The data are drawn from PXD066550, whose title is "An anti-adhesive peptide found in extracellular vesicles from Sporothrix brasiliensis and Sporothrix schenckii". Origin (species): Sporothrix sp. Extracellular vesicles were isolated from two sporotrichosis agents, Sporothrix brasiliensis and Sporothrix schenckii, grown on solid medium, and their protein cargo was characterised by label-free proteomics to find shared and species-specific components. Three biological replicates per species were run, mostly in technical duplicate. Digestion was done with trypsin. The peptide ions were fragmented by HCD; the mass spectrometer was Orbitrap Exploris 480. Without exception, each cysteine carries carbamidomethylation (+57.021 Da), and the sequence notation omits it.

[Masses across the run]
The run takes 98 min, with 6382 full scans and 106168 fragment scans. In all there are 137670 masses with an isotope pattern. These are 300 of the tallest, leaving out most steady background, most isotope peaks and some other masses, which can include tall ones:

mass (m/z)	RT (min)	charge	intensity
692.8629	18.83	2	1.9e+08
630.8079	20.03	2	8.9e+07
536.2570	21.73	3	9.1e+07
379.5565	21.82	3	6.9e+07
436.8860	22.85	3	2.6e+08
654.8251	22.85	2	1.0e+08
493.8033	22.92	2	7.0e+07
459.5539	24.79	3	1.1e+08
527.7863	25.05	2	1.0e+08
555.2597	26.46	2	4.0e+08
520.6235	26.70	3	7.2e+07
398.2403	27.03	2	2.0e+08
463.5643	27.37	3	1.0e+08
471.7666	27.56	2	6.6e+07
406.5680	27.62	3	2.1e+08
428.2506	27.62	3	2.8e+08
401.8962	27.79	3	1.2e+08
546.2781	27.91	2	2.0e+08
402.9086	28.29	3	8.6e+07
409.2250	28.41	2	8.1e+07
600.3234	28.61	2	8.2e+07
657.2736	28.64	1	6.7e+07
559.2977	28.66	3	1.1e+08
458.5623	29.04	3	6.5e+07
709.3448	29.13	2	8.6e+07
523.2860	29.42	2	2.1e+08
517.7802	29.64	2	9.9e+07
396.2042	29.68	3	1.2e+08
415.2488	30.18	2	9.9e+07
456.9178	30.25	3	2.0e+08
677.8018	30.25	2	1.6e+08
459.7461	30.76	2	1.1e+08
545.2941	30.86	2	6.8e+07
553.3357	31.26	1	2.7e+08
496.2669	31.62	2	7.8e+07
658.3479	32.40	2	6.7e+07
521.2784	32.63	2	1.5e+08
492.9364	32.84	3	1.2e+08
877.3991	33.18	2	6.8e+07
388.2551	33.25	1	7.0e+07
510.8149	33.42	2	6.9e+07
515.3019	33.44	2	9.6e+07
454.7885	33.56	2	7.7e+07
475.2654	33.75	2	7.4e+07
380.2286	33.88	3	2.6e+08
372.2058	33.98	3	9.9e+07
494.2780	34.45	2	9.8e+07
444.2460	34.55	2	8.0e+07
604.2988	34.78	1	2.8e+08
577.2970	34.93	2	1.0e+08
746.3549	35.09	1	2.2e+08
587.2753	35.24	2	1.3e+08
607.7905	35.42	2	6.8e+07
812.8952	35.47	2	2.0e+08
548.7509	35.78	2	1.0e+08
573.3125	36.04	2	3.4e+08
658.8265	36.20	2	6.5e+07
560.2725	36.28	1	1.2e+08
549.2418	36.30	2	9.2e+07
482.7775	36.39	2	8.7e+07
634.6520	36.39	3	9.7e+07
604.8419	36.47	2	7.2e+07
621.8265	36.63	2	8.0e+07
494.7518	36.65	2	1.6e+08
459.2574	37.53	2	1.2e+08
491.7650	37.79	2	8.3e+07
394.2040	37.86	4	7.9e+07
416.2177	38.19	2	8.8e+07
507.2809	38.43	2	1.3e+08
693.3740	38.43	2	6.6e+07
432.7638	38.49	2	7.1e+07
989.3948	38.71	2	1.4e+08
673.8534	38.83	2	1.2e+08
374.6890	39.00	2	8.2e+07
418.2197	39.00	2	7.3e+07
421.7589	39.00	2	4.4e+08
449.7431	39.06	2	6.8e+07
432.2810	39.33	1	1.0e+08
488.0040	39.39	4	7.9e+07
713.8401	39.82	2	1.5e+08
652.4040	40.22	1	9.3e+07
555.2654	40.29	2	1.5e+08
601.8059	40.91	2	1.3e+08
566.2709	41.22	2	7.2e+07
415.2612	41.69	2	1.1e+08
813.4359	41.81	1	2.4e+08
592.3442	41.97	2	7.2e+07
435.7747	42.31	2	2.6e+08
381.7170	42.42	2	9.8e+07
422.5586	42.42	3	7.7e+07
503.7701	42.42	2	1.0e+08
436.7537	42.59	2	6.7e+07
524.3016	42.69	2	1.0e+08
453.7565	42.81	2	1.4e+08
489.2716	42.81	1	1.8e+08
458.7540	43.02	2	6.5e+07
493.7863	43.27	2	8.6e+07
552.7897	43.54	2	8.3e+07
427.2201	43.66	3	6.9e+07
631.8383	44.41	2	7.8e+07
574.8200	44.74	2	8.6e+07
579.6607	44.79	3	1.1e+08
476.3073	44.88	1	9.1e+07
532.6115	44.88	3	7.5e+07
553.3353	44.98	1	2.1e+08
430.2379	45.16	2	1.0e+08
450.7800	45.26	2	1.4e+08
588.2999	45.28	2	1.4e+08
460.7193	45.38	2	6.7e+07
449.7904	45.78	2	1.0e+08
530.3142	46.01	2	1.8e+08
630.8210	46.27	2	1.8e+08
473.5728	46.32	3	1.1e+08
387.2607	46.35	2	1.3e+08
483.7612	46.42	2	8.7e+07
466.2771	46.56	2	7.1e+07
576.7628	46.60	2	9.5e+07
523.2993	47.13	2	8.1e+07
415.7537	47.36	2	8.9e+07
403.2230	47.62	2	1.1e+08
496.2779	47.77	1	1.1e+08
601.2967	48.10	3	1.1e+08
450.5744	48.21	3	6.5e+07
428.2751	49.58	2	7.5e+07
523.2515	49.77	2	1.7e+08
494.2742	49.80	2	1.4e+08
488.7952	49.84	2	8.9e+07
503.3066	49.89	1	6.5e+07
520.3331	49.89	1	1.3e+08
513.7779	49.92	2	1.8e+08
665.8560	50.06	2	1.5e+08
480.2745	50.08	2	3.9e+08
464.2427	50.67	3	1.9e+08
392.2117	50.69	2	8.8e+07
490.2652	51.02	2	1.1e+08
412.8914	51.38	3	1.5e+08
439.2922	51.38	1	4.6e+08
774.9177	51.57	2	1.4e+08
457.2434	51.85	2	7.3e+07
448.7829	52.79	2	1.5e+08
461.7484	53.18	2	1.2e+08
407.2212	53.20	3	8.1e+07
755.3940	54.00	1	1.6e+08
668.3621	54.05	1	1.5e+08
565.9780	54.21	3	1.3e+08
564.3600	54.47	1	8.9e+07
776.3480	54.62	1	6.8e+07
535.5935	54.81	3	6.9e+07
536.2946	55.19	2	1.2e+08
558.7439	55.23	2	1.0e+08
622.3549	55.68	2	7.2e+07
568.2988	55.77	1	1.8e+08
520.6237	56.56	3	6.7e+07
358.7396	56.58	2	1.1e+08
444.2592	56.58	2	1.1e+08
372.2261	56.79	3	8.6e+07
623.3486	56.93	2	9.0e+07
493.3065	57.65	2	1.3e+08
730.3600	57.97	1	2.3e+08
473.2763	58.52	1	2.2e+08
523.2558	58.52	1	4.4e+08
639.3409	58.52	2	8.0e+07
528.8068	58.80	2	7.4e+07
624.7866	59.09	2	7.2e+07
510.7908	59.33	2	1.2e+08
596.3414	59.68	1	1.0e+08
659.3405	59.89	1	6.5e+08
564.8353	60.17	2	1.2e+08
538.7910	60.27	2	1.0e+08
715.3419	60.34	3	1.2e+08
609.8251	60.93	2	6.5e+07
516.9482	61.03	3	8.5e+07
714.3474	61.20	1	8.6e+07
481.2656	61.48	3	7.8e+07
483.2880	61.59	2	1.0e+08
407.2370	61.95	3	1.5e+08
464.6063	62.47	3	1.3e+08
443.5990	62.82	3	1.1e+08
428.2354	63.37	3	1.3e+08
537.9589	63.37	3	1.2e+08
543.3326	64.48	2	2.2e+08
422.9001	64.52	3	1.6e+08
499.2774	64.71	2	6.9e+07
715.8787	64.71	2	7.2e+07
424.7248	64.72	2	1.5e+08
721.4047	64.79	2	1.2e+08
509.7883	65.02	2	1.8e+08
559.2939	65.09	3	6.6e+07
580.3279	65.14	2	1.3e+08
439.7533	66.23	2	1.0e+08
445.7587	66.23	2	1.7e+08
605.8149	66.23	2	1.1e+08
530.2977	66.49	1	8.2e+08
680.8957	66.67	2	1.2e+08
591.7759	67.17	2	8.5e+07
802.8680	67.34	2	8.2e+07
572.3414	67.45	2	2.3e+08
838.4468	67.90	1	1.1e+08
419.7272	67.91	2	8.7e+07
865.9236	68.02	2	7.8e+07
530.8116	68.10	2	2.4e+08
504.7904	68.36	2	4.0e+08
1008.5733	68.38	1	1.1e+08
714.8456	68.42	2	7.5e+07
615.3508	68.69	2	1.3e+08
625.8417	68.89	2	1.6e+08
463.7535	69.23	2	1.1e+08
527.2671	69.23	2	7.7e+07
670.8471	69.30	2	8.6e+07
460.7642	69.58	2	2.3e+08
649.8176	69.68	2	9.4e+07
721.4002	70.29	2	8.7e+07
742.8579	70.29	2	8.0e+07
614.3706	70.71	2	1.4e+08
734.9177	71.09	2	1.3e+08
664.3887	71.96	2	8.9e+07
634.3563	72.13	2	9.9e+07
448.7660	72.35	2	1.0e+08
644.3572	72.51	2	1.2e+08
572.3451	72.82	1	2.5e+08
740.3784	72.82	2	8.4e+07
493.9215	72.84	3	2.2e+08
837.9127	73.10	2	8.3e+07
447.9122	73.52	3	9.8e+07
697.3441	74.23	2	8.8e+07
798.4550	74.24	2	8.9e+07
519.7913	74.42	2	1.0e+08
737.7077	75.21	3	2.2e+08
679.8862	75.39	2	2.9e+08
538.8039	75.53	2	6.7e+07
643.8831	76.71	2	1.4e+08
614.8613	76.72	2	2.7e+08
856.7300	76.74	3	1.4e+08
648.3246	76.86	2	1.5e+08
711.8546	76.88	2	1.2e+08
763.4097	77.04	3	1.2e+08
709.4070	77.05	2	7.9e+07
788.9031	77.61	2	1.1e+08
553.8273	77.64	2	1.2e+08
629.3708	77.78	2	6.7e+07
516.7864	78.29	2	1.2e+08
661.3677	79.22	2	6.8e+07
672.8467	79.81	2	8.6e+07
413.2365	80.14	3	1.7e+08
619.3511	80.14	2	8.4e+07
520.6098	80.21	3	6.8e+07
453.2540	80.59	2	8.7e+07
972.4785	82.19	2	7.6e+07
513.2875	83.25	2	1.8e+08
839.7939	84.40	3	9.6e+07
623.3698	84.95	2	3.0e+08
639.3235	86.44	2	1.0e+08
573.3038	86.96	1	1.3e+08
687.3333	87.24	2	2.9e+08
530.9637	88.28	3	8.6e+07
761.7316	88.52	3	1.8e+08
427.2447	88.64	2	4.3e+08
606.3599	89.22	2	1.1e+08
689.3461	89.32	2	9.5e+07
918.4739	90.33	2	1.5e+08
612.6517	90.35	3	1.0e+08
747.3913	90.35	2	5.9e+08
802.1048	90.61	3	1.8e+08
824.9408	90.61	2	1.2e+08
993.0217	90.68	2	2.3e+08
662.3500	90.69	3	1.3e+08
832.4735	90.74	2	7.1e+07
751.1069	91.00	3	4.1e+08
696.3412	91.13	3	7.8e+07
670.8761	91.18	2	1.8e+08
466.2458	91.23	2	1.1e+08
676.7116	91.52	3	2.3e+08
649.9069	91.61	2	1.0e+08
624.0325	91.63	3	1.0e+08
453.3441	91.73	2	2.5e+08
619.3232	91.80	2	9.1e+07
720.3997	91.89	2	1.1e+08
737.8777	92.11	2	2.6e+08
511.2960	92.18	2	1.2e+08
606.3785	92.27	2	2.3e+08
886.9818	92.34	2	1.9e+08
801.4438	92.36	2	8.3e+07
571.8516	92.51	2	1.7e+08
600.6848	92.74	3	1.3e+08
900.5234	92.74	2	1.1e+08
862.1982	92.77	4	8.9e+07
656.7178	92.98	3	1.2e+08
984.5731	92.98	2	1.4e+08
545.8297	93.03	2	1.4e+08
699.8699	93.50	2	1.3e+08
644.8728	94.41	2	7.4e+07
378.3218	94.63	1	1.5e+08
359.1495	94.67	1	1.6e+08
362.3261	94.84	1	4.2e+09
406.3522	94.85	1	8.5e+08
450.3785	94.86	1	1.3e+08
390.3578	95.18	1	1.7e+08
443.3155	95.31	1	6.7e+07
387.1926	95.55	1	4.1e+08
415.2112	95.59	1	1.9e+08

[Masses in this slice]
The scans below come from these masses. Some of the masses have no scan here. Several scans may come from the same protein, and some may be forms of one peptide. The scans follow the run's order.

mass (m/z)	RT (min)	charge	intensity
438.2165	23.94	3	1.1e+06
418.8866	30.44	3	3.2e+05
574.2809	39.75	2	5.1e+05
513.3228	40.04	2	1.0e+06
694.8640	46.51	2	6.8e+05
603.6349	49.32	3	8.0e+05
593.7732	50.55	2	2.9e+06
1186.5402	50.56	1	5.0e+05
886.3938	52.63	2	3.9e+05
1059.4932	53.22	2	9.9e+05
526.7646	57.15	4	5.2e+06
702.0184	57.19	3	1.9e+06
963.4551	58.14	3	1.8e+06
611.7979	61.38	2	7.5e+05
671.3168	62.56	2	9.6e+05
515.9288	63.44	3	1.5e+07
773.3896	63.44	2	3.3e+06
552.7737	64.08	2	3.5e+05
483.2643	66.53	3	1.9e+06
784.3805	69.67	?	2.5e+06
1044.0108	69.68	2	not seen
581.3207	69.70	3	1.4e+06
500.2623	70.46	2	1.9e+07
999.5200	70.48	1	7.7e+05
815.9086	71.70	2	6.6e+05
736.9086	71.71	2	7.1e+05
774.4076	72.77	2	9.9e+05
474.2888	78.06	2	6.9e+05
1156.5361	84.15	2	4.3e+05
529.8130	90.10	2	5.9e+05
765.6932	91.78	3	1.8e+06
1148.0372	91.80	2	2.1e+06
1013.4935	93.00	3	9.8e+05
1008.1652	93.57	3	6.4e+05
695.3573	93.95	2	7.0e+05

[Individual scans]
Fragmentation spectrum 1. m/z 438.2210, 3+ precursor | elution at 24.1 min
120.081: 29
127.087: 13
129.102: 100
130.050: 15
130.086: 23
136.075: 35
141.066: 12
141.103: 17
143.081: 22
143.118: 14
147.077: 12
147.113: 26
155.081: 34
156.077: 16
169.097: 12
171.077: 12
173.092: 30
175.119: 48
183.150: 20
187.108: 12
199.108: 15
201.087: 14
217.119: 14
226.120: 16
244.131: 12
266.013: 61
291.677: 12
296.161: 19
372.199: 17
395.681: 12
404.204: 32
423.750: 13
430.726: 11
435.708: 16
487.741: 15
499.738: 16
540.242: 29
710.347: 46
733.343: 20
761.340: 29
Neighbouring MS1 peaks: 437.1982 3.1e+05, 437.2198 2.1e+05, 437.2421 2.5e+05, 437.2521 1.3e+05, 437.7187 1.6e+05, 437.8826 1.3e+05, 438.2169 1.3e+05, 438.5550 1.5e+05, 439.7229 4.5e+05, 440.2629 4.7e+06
Assignments:
ion	m/z
y1 +R	175.119
y6	733.343
y7++ +H	435.708
y9++ +GA	499.738
b2 +AE	201.087
b3-H2O	296.161
a2	173.092
Proposed peptides: {"AELGAHDENISR with an M+1 precursor": 0.60}

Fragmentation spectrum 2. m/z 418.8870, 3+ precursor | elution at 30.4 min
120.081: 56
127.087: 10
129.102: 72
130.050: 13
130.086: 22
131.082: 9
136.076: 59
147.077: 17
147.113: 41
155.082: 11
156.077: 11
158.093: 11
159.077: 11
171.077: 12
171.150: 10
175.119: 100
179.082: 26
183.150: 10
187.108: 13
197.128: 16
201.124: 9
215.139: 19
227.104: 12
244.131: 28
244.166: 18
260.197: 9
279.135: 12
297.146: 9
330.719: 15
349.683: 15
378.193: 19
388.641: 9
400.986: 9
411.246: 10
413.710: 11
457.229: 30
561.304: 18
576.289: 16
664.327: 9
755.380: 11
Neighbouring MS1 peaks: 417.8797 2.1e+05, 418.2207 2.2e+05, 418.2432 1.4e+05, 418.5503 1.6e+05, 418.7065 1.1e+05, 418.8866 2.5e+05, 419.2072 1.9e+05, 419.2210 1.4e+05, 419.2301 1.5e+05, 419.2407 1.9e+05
Assignments:
ion	m/z
y1 +R	175.119
y5	561.304
y6++ +H	349.683
y7 +G	755.380
y7++	378.193
y8++ +A	413.710
y9++ +S	457.229
y1-NH3	158.093
a2	215.139
Proposed peptides: {"ELVSAGHDASLR": 0.99}

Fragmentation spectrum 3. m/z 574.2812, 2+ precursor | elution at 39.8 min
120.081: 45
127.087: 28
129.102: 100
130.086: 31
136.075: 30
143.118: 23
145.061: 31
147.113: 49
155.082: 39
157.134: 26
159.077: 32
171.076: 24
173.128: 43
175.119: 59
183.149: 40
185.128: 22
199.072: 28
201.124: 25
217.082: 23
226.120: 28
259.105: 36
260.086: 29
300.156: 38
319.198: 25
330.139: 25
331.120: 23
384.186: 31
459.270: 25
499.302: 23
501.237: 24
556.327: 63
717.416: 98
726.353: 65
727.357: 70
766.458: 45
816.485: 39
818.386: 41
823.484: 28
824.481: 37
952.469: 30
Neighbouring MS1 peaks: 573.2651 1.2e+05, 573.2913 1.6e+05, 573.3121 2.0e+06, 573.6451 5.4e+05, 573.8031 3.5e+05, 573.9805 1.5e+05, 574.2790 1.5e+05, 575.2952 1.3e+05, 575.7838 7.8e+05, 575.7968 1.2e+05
Assignments:
ion	m/z
y1 +R	175.119
y4 +GNL	459.270
y7 +NNM	818.386
b2 +ES	217.082
y9-NH3++	501.237
b2-H2O	199.072
Proposed peptides: {"ESINNMGNLR": 0.90}

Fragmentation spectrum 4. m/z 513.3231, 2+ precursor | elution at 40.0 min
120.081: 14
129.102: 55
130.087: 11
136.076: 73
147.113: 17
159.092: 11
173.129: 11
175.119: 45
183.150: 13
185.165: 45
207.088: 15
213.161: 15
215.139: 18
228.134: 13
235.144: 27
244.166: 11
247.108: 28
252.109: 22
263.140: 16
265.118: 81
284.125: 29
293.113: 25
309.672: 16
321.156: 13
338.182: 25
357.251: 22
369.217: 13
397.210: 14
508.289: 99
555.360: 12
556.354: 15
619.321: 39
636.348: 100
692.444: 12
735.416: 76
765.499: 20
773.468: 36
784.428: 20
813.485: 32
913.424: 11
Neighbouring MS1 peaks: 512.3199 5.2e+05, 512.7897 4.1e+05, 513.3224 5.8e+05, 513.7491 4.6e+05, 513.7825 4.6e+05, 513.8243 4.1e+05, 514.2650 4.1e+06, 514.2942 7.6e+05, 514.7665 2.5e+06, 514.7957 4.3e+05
Assignments:
ion	m/z
y1 +K	147.113
y3 +PI	357.251
y6 +AGA	556.354
y9 +TGV	813.485
b2 +IV	213.161
y1-H2O	129.102
y1-NH3	130.087
a2	185.165
Proposed peptides: {"IVTGVAGAPIK": 0.90}

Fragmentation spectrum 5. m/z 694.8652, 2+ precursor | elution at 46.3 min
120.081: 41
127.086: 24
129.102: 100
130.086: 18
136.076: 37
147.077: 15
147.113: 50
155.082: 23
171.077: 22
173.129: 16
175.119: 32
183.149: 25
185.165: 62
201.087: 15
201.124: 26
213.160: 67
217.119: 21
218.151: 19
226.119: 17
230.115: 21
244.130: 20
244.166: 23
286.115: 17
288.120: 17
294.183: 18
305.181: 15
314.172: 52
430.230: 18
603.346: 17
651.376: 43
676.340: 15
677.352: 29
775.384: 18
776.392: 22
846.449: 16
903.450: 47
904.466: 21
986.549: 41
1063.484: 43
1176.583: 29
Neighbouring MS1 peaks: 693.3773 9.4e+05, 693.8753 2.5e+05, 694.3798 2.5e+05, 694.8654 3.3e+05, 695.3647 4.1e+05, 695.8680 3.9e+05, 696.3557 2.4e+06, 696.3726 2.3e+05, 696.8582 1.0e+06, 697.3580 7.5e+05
Assignments:
ion	m/z
y1 +K	147.113
y2 +A	218.151
y3 +S	305.181
y7	603.346
y10 +GDQ	903.450
y11 +C	1063.484
b2 +VL	213.160
y1-H2O	129.102
y1-NH3	130.086
y2-NH3	201.124
a2	185.165
Proposed peptides: {"VLLCGDQGAGLSAK": 0.99}

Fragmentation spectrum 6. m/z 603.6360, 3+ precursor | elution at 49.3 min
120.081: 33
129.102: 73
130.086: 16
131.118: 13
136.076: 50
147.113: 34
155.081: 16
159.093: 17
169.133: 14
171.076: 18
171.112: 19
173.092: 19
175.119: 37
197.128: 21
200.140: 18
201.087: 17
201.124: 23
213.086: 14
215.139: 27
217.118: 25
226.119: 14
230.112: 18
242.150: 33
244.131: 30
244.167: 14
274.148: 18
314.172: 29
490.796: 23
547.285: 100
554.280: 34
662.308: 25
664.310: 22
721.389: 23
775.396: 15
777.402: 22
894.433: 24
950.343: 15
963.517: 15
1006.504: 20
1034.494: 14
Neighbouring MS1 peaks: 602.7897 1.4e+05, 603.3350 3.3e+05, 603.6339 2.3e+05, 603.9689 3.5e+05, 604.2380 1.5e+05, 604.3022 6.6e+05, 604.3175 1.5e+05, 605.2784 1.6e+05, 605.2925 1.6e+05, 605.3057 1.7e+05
Assignments:
ion	m/z
y1 +R	175.119
y5	547.285
y5++	274.148
y6 +D	662.308
y7 +I	775.396
b9	1034.494
a9	1006.504
F immonium	120.081
Proposed peptides: {"KPVFVDCSTIDPSTSR": 0.90}

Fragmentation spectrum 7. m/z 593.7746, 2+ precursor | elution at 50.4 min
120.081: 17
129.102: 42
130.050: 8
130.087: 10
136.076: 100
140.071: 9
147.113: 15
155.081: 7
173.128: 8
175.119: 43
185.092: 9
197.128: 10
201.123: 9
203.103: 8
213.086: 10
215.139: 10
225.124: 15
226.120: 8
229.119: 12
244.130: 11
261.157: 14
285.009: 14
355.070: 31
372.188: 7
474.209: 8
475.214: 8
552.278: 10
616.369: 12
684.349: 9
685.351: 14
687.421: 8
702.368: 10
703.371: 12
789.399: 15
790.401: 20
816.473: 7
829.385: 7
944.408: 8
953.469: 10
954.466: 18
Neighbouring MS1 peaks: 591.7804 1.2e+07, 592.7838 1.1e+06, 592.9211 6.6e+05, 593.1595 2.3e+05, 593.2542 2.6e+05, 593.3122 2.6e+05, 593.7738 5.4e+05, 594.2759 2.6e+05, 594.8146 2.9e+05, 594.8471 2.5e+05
Assignments:
ion	m/z
y1 +K	147.113
y2 +N	261.157
y4 +YQ	552.278
y6 +NY	829.385
y7 +D	944.408
b1 +[+42.0106]-S	130.050
y1-H2O	129.102
y1-NH3	130.087
y2-NH3	244.130
y3-NH3	372.188
b2-H2O	225.124
a2	215.139
Y immonium	136.076
Proposed peptides: {"[+42.0106]-SLDNYYQNK": 0.99}

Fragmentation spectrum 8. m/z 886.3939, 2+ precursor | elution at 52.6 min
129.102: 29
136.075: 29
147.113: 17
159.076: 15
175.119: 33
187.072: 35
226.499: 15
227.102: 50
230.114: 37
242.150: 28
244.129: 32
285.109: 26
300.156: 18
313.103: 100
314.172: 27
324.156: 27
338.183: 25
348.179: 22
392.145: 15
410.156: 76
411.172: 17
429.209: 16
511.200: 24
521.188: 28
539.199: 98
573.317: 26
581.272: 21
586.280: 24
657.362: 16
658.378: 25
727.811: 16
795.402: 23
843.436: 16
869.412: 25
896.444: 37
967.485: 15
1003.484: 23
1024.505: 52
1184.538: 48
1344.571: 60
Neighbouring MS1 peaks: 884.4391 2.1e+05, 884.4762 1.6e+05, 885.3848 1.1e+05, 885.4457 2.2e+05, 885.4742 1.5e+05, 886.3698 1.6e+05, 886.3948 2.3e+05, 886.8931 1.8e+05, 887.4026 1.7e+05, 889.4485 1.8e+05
Assignments:
ion	m/z
y1 +R	175.119
y2 +Y	338.183
y4 +NE	581.272
y6 +TL	795.402
y7 +T	896.444
y8 +A	967.485
y9 +G	1024.505
y10 +C	1184.538
y11 +C	1344.571
b2 +GE	187.072
b3 +L	300.156
y12-H2O++	727.811
a2	159.076
GAT internal	230.114
Y immonium	136.075
Proposed peptides: {"GELQCCGATTLNEYR": 0.99}

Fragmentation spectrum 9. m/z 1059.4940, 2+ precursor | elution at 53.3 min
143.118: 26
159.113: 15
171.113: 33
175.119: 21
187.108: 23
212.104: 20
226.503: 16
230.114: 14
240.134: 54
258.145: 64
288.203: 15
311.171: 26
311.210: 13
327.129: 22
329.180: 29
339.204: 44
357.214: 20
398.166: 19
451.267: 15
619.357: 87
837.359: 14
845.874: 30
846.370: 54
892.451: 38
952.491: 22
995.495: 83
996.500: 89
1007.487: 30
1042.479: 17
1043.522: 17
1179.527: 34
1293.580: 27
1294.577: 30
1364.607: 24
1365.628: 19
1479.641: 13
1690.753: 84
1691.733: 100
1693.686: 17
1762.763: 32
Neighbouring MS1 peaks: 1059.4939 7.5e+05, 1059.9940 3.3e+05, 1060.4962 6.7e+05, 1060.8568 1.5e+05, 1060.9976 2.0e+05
Assignments:
ion	m/z
y1 +R	175.119
y2 +L	288.203
y3 +Y	451.267
y5 +PA	619.357
y8 +SGE	892.451
b3 +AAS	230.114
b4 +V	329.180
b3-H2O	212.104
b4-H2O	311.171
Proposed peptides: {"AASVAPNDANGEESGEPAYLR": 0.90}

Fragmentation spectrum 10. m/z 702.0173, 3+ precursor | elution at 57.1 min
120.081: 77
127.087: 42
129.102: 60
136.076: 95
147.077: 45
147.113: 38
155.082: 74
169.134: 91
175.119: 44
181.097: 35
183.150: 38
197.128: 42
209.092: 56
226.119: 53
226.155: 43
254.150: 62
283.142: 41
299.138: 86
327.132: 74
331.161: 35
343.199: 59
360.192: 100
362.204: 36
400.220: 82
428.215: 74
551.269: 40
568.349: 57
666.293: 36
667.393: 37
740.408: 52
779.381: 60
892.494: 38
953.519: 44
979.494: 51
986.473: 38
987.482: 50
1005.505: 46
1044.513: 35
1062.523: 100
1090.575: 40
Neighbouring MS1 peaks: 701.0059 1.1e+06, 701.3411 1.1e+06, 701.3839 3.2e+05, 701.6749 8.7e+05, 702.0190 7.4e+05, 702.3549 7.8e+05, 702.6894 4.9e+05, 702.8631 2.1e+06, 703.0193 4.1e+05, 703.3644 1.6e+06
Assignments:
ion	m/z
y1 +K	147.113
y4 +SGA	362.204
y8	740.408
y10 +NV	953.519
y11 +H	1090.575
b2 +QP	226.119
b3 +G	283.142
y1-H2O	129.102
y19-H2O++	979.494
b2-NH3	209.092
F immonium	120.081
Proposed peptides: {"QPGQQDNFVHNVAVHASGAK": 0.90}

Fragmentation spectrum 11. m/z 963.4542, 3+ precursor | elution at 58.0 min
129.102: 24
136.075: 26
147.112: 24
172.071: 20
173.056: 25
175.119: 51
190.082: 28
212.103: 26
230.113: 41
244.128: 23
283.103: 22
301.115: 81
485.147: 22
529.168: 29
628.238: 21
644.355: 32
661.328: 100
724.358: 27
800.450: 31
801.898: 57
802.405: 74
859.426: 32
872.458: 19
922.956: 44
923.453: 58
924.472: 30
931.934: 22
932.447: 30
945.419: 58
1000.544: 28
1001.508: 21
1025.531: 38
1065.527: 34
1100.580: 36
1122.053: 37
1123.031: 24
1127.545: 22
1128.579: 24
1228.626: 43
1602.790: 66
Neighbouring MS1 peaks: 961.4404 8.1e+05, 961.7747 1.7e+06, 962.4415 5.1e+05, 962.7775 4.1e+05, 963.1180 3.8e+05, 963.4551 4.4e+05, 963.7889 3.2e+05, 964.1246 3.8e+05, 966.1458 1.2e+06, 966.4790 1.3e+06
Assignments:
ion	m/z
y1 +K	147.112
y9	1100.580
y10 +Q	1228.626
y13 +PNY	1602.790
y13++	801.898
y16++ +GAN	922.956
y20++	1122.053
b2 +DG	173.056
y1-H2O	129.102
Y immonium	136.075
y13++ 13C	802.405
y16++ 13C	923.453
Proposed peptides: {"DGLM[+15.9949]NVNGNLGANPNYQSSYRPVTYK": 0.90}

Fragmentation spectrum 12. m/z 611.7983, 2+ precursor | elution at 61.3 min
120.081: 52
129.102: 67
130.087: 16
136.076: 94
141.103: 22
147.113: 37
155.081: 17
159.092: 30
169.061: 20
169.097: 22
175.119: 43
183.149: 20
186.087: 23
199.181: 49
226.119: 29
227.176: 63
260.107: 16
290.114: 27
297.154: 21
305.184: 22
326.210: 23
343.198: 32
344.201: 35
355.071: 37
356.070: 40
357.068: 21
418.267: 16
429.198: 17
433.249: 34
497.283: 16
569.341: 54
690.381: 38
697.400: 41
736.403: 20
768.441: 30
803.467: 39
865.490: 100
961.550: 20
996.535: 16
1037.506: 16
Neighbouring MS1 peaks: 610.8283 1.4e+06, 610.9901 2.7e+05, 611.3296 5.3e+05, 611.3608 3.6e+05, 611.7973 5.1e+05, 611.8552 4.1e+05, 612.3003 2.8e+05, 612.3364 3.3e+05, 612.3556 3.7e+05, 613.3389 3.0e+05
Assignments:
ion	m/z
y1 +K	147.113
y7	736.403
y9 +DW	1037.506
b2 +GQ	186.087
y1-H2O	129.102
y1-NH3	130.087
b2-NH3	169.061
Y immonium	136.076
W immonium	159.092
Proposed peptides: {"GQDWYNLAGAK": 0.90}

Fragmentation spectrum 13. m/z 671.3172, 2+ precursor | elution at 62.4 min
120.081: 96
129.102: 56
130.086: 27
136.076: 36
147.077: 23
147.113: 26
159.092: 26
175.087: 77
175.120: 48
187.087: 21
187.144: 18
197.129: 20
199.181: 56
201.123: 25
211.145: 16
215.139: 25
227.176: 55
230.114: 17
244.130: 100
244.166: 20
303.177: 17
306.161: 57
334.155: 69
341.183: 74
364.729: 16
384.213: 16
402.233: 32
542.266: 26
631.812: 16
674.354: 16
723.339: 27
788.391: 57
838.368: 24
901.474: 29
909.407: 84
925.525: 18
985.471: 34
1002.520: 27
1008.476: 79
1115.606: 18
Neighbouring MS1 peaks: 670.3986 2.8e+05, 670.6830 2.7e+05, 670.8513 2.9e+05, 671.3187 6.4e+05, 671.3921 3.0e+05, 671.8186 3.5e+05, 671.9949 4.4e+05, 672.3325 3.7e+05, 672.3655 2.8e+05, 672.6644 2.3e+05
Assignments:
ion	m/z
y1 +R	175.120
y3 +AG	303.177
y6 +QYE	723.339
y7 +D	838.368
y8 +A	909.407
y9 +V	1008.476
b2 +FW	334.155
a2	306.161
F immonium	120.081
Y immonium	136.076
W immonium	159.092
Proposed peptides: {"FWVADQYEAGR": 0.99}

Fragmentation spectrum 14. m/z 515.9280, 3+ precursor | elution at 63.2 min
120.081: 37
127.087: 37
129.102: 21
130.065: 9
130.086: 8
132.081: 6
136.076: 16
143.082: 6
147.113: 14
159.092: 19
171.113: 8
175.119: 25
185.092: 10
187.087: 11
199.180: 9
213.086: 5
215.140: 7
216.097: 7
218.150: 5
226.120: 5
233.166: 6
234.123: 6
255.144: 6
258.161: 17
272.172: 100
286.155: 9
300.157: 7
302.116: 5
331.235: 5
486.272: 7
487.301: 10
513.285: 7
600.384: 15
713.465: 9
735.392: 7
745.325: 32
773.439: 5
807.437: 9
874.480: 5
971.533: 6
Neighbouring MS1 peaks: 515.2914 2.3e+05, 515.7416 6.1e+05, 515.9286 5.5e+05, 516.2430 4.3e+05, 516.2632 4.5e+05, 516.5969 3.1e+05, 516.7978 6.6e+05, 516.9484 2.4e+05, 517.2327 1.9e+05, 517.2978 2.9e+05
Assignments:
ion	m/z
y1 +K	147.113
y4 +HTQ	513.285
y6 +FI	773.439
y7 +T	874.480
y8 +P	971.533
y8++	486.272
b2 +DP	213.086
y1-H2O	129.102
y1-NH3	130.086
a2	185.092
F immonium	120.081
Proposed peptides: {"DPTNFPTFIHTQK": 0.99}

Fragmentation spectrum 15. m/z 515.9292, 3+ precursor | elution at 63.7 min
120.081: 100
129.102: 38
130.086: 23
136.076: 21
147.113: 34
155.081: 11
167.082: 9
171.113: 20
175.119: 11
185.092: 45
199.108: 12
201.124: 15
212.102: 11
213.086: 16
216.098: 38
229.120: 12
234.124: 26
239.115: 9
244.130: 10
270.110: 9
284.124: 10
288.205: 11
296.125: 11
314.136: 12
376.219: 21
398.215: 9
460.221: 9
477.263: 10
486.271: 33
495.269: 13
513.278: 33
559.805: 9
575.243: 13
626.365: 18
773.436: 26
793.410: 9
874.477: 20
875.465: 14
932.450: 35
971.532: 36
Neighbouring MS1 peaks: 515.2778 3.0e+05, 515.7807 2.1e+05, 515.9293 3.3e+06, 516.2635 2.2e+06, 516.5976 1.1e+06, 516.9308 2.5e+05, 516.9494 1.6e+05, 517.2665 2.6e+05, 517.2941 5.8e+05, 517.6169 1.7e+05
Same precursor as scan 14. Shared peaks include that scan's b2, y1, y4, y6, y7, y8 and y8++.
Assignments:
ion	m/z
y1 +K	147.113
y3 +TQ	376.219
y4 +H	513.278
y5 +I	626.365
y6 +F	773.436
y7 +T	874.477
y8 +P	971.532
y8++	486.271
y9++ +F	559.805
b2 +DP	213.086
b3 +T	314.136
b5 +NF	575.243
y1-H2O	129.102
y1-NH3	130.086
y4-H2O	495.269
y8-H2O++	477.263
b3-H2O	296.125
a2	185.092
PT-CO internal	171.113
PT internal	199.108
TN internal	216.098
HT internal	239.115
PTNF internal	460.221
F immonium	120.081
Proposed peptides: {"DPTNFPTFIHTQK": 0.99}

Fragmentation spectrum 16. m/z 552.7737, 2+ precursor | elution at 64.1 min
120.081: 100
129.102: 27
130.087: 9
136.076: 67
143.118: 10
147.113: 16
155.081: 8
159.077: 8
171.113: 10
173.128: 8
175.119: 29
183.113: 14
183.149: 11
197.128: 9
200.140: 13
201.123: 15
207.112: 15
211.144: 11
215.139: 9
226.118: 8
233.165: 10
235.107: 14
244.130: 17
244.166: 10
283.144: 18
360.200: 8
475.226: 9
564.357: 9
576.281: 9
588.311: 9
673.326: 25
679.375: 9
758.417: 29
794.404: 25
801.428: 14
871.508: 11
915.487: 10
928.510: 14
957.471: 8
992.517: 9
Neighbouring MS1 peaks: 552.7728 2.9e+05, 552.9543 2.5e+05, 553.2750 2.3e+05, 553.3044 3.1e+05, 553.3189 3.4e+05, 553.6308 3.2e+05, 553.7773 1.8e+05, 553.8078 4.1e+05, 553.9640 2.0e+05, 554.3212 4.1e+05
Assignments:
ion	m/z
y1 +R	175.119
y4 +IIY	564.357
y5 +D	679.375
y6 +D	794.404
y7 +Y	957.471
a2	283.144
F immonium	120.081
Y immonium	136.076
Proposed peptides: {"FYDDIIYR": 0.90}

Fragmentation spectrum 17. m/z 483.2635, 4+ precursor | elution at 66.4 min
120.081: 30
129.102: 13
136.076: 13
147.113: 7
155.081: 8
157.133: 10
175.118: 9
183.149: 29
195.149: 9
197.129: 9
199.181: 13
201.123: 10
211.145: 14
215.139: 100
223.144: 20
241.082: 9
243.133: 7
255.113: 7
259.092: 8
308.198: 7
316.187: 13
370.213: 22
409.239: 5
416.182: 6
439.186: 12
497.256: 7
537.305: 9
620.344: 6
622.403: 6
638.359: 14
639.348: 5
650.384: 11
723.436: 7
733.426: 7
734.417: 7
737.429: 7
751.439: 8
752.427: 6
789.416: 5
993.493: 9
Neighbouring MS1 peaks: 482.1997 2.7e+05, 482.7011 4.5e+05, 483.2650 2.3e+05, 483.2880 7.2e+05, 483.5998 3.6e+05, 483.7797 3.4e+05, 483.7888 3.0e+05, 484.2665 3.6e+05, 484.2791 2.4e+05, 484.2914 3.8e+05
Assignments: -
Proposed peptides: unassigned

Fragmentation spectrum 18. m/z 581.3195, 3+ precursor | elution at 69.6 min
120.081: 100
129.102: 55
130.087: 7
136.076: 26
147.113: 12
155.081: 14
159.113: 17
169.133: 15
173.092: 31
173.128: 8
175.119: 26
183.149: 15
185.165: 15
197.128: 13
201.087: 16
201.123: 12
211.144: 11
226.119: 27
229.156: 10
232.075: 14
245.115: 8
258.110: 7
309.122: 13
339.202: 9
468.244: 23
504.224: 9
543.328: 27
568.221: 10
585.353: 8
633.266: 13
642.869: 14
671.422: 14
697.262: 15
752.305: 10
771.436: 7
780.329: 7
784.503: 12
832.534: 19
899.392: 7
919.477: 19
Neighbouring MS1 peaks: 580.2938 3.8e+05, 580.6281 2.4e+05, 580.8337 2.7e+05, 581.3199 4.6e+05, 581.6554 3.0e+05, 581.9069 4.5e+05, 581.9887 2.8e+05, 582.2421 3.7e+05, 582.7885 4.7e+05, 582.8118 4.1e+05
Assignments:
ion	m/z
y1 +R	175.119
y5	543.328
y6 +K	671.422
y7 +L	784.503
y11++	585.353
y12++ +D	642.869
y15++ +GSI	771.436
b2 +AE	201.087
b3 +G	258.110
a2	173.092
Proposed peptides: {"AEGSIDASNLLKPALSR": 0.99}

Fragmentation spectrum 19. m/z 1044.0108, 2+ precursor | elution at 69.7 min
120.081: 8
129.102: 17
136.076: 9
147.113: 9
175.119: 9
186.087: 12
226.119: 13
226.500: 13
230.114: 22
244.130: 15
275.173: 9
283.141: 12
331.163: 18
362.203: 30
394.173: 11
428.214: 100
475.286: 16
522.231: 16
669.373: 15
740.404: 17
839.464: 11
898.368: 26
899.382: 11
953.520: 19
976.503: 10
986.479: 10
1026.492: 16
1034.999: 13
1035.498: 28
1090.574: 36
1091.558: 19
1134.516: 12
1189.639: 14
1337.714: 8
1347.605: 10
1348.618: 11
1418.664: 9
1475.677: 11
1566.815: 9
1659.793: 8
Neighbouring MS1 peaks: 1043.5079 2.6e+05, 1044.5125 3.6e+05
Compared with scan 10, this peptide measures about 17.02 Da lighter. The peaks in common include that scan's y1, y4, y8, y10 and y11.
Assignments:
ion	m/z
y1 +K	147.113
y3 +GA	275.173
y4 +S	362.203
y7 +VHA	669.373
y8 +A	740.404
y9 +V	839.464
y10 +N	953.520
y11 +H	1090.574
y12 +V	1189.639
b4	394.173
b5 +Q	522.231
b8 +DNF	898.368
b10 +VH	1134.516
b12 +NV	1347.605
b13 +A	1418.664
y1-H2O	129.102
precursor-H2O++	1034.999
precursor-NH3++	1035.498
GQ internal	186.087
PGQ internal	283.141
F immonium	120.081
b12 13C	1348.618
Proposed peptides: {"[-17.0265]-QPGQQDNFVHNVAVHASGAK": 0.99}

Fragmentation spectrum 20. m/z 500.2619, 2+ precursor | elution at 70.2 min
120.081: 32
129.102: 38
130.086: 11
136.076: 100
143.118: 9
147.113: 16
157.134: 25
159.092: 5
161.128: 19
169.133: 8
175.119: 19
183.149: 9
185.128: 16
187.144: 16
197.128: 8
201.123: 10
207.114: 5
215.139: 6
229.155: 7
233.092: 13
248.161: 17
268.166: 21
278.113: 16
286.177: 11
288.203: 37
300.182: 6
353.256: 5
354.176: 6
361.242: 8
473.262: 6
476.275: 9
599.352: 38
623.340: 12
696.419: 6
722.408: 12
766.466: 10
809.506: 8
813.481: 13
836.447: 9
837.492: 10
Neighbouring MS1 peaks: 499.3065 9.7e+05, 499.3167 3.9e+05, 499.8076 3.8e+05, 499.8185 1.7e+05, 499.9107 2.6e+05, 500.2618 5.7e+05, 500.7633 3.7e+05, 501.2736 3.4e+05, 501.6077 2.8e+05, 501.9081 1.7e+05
Assignments:
ion	m/z
y1 +K	147.113
y2 +T	248.161
y3 +L	361.242
y4 +D	476.275
y5 +F	623.340
y6 +V	722.408
y7 +N	836.447
b2 +YN	278.113
y1-H2O	129.102
y1-NH3	130.086
F immonium	120.081
Y immonium	136.076
Proposed peptides: {"YNVFDLTK": 0.99}

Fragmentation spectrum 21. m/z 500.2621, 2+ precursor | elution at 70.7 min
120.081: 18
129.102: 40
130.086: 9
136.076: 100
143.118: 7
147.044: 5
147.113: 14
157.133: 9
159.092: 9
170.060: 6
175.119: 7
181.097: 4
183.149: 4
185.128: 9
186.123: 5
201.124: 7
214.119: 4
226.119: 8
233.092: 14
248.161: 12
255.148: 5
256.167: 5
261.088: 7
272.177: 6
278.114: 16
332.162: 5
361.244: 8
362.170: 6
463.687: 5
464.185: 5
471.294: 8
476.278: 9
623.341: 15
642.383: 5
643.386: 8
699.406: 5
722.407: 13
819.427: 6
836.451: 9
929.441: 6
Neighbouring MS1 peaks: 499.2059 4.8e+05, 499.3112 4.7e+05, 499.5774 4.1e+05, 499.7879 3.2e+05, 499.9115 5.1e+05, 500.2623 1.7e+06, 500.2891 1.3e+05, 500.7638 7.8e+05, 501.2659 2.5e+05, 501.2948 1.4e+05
The same precursor as scan 20. Recurring here: scan 20's b2, y1, y2, y3, y5, y6 and y7.
Assignments:
ion	m/z
y1 +K	147.113
y2 +T	248.161
y3 +L	361.244
y5 +FD	623.341
y6 +V	722.407
y7 +N	836.451
b2 +YN	278.114
y1-H2O	129.102
y1-NH3	130.086
y7-NH3	819.427
b2-NH3	261.088
NV-CO internal	186.123
NV internal	214.119
VFD internal	362.170
F immonium	120.081
Y immonium	136.076
Proposed peptides: {"YNVFDLTK": 0.99}

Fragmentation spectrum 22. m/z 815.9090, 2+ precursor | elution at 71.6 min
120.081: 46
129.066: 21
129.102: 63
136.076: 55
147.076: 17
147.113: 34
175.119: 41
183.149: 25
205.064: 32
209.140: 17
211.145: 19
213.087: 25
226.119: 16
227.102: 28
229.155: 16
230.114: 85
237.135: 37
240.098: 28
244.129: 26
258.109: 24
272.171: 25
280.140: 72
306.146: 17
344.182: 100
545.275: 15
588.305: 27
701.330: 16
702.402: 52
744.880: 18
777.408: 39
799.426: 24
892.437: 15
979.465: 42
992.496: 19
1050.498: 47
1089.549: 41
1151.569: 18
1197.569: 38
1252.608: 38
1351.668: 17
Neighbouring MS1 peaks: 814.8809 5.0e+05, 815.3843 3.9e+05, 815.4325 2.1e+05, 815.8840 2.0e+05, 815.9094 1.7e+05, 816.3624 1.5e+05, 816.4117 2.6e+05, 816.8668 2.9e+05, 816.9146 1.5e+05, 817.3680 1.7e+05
Assignments:
ion	m/z
y1 +K	147.113
y10	1151.569
y11 +T	1252.608
y12 +V	1351.668
y13++ +H	744.880
b2 +[+43.0058]-VH	280.140
y1-H2O	129.102
F immonium	120.081
Proposed peptides: {"[+43.0058]-VHVTQEDFELATAK": 0.35}

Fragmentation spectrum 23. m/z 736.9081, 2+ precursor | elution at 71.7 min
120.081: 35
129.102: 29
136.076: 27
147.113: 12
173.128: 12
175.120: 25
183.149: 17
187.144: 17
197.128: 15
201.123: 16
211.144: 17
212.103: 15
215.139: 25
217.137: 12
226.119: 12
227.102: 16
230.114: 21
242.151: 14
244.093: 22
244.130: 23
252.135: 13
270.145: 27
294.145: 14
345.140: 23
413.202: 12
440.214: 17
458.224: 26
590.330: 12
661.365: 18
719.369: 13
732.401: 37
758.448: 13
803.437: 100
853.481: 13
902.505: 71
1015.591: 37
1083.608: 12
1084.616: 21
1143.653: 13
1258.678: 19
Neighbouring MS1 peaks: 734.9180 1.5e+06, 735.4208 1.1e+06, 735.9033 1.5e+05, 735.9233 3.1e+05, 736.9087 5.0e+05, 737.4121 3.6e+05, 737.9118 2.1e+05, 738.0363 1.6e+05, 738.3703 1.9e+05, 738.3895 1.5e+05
Assignments:
ion	m/z
y1 +R	175.120
y5	590.330
y6 +A	661.365
y7 +A	732.401
y8 +A	803.437
y9 +V	902.505
y10 +L	1015.591
y12 +GA	1143.653
y13 +D	1258.678
b2 +IT	215.139
b5 +DGA	458.224
b2-H2O	197.128
b5-H2O	440.214
a2	187.144
LS-CO internal	173.128
LS internal	201.123
AAT-H2O internal	226.119
GAL internal	242.151
DGA internal	244.093
AAT internal	244.130
TDGA internal	345.140
Proposed peptides: {"ITDGALVAAATLSNR": 0.99}

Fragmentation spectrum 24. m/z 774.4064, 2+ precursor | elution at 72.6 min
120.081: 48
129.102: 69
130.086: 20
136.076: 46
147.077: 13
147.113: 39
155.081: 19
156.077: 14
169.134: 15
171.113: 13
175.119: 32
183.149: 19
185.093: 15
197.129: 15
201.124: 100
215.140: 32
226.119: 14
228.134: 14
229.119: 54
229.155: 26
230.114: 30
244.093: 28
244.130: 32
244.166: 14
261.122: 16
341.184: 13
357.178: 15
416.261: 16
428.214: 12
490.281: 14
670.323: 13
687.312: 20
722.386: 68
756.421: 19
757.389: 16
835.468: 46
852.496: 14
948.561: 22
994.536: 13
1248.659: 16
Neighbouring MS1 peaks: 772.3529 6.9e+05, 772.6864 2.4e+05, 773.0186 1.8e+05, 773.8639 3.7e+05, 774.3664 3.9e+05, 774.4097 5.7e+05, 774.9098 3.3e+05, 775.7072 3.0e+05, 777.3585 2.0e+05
Assignments:
ion	m/z
y1 +K	147.113
y6	722.386
y7 +I	835.468
y8 +I	948.561
y11 +GDQ	1248.659
b2 +DI	229.119
b4 +AG	357.178
y1-H2O	129.102
y1-NH3	130.086
a2	201.124
IG internal	171.113
DQ internal	244.093
Y immonium	136.076
Proposed peptides: {"DIAGDQIIGNYQIK": 0.50, "DLAGDQIIGNYQIK": 0.50}

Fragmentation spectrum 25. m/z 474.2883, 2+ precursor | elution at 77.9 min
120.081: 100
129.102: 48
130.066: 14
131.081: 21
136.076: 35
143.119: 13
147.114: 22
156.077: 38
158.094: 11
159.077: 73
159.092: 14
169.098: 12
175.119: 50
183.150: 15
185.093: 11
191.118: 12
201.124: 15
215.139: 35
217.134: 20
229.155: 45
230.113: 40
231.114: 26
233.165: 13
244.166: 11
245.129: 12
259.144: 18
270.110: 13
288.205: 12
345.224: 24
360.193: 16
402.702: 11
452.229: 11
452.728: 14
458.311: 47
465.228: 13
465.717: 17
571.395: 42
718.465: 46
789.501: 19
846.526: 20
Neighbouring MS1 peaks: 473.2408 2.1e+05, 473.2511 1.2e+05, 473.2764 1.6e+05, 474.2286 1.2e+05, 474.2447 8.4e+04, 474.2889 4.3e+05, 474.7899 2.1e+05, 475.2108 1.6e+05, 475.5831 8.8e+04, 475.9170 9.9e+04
Assignments:
ion	m/z
y1 +R	175.119
y2 +L	288.205
y3 +G	345.224
y4 +L	458.311
y5 +L	571.395
y6 +F	718.465
y7 +A	789.501
y8 +G	846.526
b2 +TG	159.077
b3 +A	230.113
y1-NH3	158.094
a2	131.081
F immonium	120.081
Proposed peptides: {"TGAFLLGLR": 0.99}

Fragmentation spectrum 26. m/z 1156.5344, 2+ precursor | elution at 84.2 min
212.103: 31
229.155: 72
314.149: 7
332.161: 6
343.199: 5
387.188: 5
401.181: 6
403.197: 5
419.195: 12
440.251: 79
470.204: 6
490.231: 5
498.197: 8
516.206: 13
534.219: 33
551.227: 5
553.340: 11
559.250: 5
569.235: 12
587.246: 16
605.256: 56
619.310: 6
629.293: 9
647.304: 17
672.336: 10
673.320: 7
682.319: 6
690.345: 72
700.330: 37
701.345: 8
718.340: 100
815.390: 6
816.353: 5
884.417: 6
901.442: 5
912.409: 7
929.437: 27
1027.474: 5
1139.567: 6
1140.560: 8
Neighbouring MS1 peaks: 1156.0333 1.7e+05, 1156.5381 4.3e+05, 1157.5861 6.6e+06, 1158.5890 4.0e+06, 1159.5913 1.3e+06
Assignments:
ion	m/z
y6	701.345
y12-NH3++	718.340
Proposed peptides: {"GDNPSWTTYLQVM[+15.9949]TPEQAEK with an M+1 precursor": 0.50}

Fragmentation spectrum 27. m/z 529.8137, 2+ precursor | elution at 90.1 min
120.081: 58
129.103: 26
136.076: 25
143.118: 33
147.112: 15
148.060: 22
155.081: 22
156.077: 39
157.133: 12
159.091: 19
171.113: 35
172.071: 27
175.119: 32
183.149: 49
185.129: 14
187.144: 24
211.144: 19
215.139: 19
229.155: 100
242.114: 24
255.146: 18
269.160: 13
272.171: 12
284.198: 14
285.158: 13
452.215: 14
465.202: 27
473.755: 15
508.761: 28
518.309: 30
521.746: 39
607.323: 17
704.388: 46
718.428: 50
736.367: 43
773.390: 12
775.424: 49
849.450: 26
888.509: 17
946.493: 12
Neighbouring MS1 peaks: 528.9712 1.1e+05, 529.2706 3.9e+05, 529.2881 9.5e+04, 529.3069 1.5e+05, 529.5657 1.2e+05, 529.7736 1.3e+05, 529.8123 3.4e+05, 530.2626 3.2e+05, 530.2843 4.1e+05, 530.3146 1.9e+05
Assignments:
ion	m/z
y1 +R	175.119
y2 +P	272.171
y4 +FV	518.309
y5 +W	704.388
y6 +A	775.424
y7 +I	888.509
b2 +VA	171.113
b3 +I	284.198
y2-NH3	255.146
a2	143.118
F immonium	120.081
W immonium	159.091
Proposed peptides: {"VAIAWFVPR": 0.99}

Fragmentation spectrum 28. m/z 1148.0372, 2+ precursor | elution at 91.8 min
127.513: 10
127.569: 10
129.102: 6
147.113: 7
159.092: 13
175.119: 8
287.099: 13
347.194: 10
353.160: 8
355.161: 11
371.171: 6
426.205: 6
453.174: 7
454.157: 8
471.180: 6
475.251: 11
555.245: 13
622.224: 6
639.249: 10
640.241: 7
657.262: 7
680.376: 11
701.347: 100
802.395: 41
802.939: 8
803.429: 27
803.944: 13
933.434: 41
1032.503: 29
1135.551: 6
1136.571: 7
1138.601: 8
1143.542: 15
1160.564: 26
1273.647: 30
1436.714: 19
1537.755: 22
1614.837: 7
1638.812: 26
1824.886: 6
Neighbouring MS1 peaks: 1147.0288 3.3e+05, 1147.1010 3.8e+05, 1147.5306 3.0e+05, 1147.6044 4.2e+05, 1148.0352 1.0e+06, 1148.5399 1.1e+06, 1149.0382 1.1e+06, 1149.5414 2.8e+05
Assignments:
ion	m/z
y1 +K	147.113
y3 +AE	347.194
y4 +Q	475.251
y6 +PE	701.347
y7 +T	802.395
y8 +M	933.434
y9 +V	1032.503
y10 +Q	1160.564
y11 +L	1273.647
y12 +Y	1436.714
y13 +T	1537.755
y14 +T	1638.812
y15 +W	1824.886
b3 +GDN	287.099
b5 +PS	471.180
b6 +W	657.262
y1-H2O	129.102
y10-NH3	1143.542
b5-H2O	453.174
b5-NH3	454.157
b6-H2O	639.249
b6-NH3	640.241
PSW-H2O internal	353.160
PEQ internal	355.161
PSW internal	371.171
PEQAE internal	555.245
W immonium	159.092
Proposed peptides: {"GDNPSWTTYLQVMTPEQAEK": 0.99}

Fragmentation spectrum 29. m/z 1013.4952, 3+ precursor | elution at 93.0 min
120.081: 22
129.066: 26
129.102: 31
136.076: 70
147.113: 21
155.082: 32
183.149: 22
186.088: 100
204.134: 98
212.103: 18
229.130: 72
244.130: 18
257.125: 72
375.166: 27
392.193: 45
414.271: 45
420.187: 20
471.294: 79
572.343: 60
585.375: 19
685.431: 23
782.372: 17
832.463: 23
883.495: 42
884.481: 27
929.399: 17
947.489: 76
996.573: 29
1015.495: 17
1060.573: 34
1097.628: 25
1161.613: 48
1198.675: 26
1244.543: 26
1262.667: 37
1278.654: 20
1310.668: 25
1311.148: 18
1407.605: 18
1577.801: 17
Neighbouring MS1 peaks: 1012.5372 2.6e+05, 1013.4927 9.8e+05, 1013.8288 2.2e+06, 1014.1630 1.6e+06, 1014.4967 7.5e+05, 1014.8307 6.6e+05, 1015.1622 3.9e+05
Assignments:
ion	m/z
y1 +K	147.113
y2 +G	204.134
y4 +PI	414.271
y5 +G	471.294
y6 +T	572.343
y7 +L	685.431
y8 +M[+15.9949]	832.463
y9 +D	947.489
y10 +I	1060.573
y11 +T	1161.613
y12 +T	1262.667
y15 +SDI	1577.801
b2 +GA	129.066
b3 +G	186.088
b4 +A	257.125
b5 +Y	420.187
y1-H2O	129.102
y9-CH4SO	883.495
y10-CH4SO	996.573
y11-CH4SO	1097.628
y12-CH4SO	1198.675
a4	229.130
a5	392.193
GP internal	155.082
F immonium	120.081
Y immonium	136.076
Proposed peptides: {"GAGAYGEFELTHN[+0.9840]ISDITTIDM[+15.9949]LTGPIGK": 0.80}

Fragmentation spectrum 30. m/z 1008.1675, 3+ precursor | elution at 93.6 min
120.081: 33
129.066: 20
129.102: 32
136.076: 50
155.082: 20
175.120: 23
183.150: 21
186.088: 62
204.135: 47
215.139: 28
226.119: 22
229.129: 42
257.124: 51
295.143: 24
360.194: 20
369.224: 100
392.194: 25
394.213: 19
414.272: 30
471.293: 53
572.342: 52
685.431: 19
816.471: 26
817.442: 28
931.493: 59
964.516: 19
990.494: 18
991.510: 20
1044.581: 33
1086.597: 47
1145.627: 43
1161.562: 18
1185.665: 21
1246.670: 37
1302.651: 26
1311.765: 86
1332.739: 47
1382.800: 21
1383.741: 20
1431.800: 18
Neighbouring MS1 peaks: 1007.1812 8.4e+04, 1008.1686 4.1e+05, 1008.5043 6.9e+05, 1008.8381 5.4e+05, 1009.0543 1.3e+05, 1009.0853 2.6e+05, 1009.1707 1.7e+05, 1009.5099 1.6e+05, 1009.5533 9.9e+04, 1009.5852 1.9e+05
Assignments:
ion	m/z
y2 +GK	204.135
y4 +PI	414.272
y5 +G	471.293
y6 +T	572.342
y7 +L	685.431
y8 +M	816.471
y9 +D	931.493
y10 +I	1044.581
y11 +T	1145.627
y12 +T	1246.670
b2 +GA	129.066
b3 +G	186.088
b4 +A	257.124
y1-H2O	129.102
a4	229.129
GP internal	155.082
LT internal	215.139
F immonium	120.081
Y immonium	136.076
Proposed peptides: {"GAGAYGEFELTHNISDITTIDMLTGPIGK with an M+1 precursor": 0.65, "GAGAYGEFELTHN[+0.9840]ISDITTIDMLTGPIGK": 0.20}

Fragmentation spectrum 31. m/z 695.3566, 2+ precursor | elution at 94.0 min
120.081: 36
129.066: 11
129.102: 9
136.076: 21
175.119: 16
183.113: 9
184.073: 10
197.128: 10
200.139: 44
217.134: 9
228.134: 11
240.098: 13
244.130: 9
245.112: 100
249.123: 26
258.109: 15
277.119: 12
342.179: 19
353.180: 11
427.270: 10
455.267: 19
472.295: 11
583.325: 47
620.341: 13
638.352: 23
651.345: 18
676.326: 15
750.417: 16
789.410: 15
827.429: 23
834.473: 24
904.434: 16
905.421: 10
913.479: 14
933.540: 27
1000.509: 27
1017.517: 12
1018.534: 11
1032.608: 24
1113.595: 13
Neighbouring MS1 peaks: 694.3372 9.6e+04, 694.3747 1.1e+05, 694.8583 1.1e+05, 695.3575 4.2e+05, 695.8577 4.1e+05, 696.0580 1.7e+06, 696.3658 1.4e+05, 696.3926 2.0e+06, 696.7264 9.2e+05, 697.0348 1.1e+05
Assignments:
ion	m/z
y1 +R	175.119
y5	651.345
y6 +V	750.417
y7 +Y	913.479
y8 +S	1000.509
y9 +L	1113.595
b2 +EF	277.119
a2	249.123
F immonium	120.081
Y immonium	136.076
Proposed peptides: {"EFLSYVLESFR": 0.95}

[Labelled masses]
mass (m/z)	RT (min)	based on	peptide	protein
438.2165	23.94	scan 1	AELGAHDENISR with an M+1 precursor (uncertain)	ADE1, if the peptide is right
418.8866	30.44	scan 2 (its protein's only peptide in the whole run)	ELVSAGHDASLR	1,2-dihydroxy-3-keto-5-methylthiopentene dioxygenase (A0ABP0BNI8) (rests on one peptide)
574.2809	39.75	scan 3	ESINNMGNLR	TCB2
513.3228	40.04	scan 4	IVTGVAGAPIK	TCB2
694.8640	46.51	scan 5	VLLCGDQGAGLSAK	3-hydroxyisobutyrate dehydrogenase (A0ABP0CJ30)
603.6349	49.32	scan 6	KPVFVDCSTIDPSTSR	a variant or close relative of 3-hydroxyisobutyrate dehydrogenase (A0ABP0CJ30)
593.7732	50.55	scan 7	[+42.0106]-SLDNYYQNK	RPT6
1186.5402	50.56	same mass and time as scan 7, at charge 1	[+42.0106]-SLDNYYQNK	RPT6
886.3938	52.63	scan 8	GELQCCGATTLNEYR	HSP78
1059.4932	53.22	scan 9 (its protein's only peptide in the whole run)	AASVAPNDANGEESGEPAYLR	YAG7-like dimerisation domain-containing protein (A0ABP0AL37) (rests on one peptide)
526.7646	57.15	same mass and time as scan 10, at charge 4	QPGQQDNFVHNVAVHASGAK	Catalase (A0ABP0BKH6)
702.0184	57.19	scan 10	QPGQQDNFVHNVAVHASGAK	Catalase (A0ABP0BKH6)
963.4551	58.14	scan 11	DGLM[+15.9949]NVNGNLGANPNYQSSYRPVTYK	Catalase (A0ABP0BKH6)
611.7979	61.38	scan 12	GQDWYNLAGAK	TCB2
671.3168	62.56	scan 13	FWVADQYEAGR	ADE1
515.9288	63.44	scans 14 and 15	DPTNFPTFIHTQK	Catalase (A0ABP0BKH6)
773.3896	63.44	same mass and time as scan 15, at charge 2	DPTNFPTFIHTQK	Catalase (A0ABP0BKH6)
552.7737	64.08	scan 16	FYDDIIYR	KU70
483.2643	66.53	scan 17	unknown	-
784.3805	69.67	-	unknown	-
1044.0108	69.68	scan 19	[-17.0265]-QPGQQDNFVHNVAVHASGAK	Catalase (A0ABP0BKH6)
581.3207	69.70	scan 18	AEGSIDASNLLKPALSR	HSP78
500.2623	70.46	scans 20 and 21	YNVFDLTK	Catalase (A0ABP0BKH6)
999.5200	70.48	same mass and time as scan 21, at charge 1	YNVFDLTK	Catalase (A0ABP0BKH6)
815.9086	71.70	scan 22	[+43.0058]-VHVTQEDFELATAK (only a guess)	RPT6, if the peptide is right
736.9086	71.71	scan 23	ITDGALVAAATLSNR	HSP78
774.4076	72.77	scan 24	DIAGDQIIGNYQIK (I or L uncertain)	TCB2
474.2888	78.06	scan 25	TGAFLLGLR	Guanine nucleotide-exchange factor SEC12 (A0ABP0DAI5)
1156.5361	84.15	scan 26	GDNPSWTTYLQVM[+15.9949]TPEQAEK with an M+1 precursor (only a guess)	Catalase (A0ABP0BKH6), if the peptide is right
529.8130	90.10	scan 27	VAIAWFVPR	KU70
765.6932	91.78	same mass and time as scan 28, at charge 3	GDNPSWTTYLQVMTPEQAEK	Catalase (A0ABP0BKH6)
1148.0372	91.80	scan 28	GDNPSWTTYLQVMTPEQAEK	Catalase (A0ABP0BKH6)
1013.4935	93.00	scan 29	GAGAYGEFELTHN[+0.9840]ISDITTIDM[+15.9949]LTGPIGK (uncertain)	Catalase (A0ABP0BKH6), if the peptide is right
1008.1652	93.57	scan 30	GAGAYGEFELTHNISDITTIDMLTGPIGK with an M+1 precursor (uncertain)	Catalase (A0ABP0BKH6)
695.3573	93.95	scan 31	EFLSYVLESFR	MDM10

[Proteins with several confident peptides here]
- Scans 3, 4, 12 and 24: 4 peptides of Tricalbin-2 (TCB2, A0ABP0D8Y9, Sporothrix epigloea). These scans cover residues 666-679, 690-700, 1088-1097 and 1230-1240 of its 1510 residues.
- Scans 5 and 6: 2 peptides of 3-hydroxyisobutyrate dehydrogenase (SEUCBS140593_007914, A0ABP0CJ30, Sporothrix eucalyptigena) or of its close relatives.
- Scans 8, 18 and 23: 3 peptides of Chaperone ATPase hsp78 (HSP78, A0ABP0CCS9, Sporothrix eucalyptigena). These scans cover residues 141-172 and 216-230 of its 747 residues.
- Scans 10, 11, 14, 15, 19, 20, 21, 28 and 30: 6 peptides of Catalase (CAT1_1, A0ABP0BKH6, Sporothrix eucalyptigena). These scans cover residues 82-110, 162-174, 277-296, 299-306, 393-418 and 459-478 of its 511 residues. Scans 26 and 29 may belong here too.
- Scans 16 and 27: 2 peptides of ATP-dependent DNA helicase II subunit 1 (KU70, A0ABP0AQI6, Sporothrix eucalyptigena). These scans cover residues 248-255 and 455-463 of its 707 residues.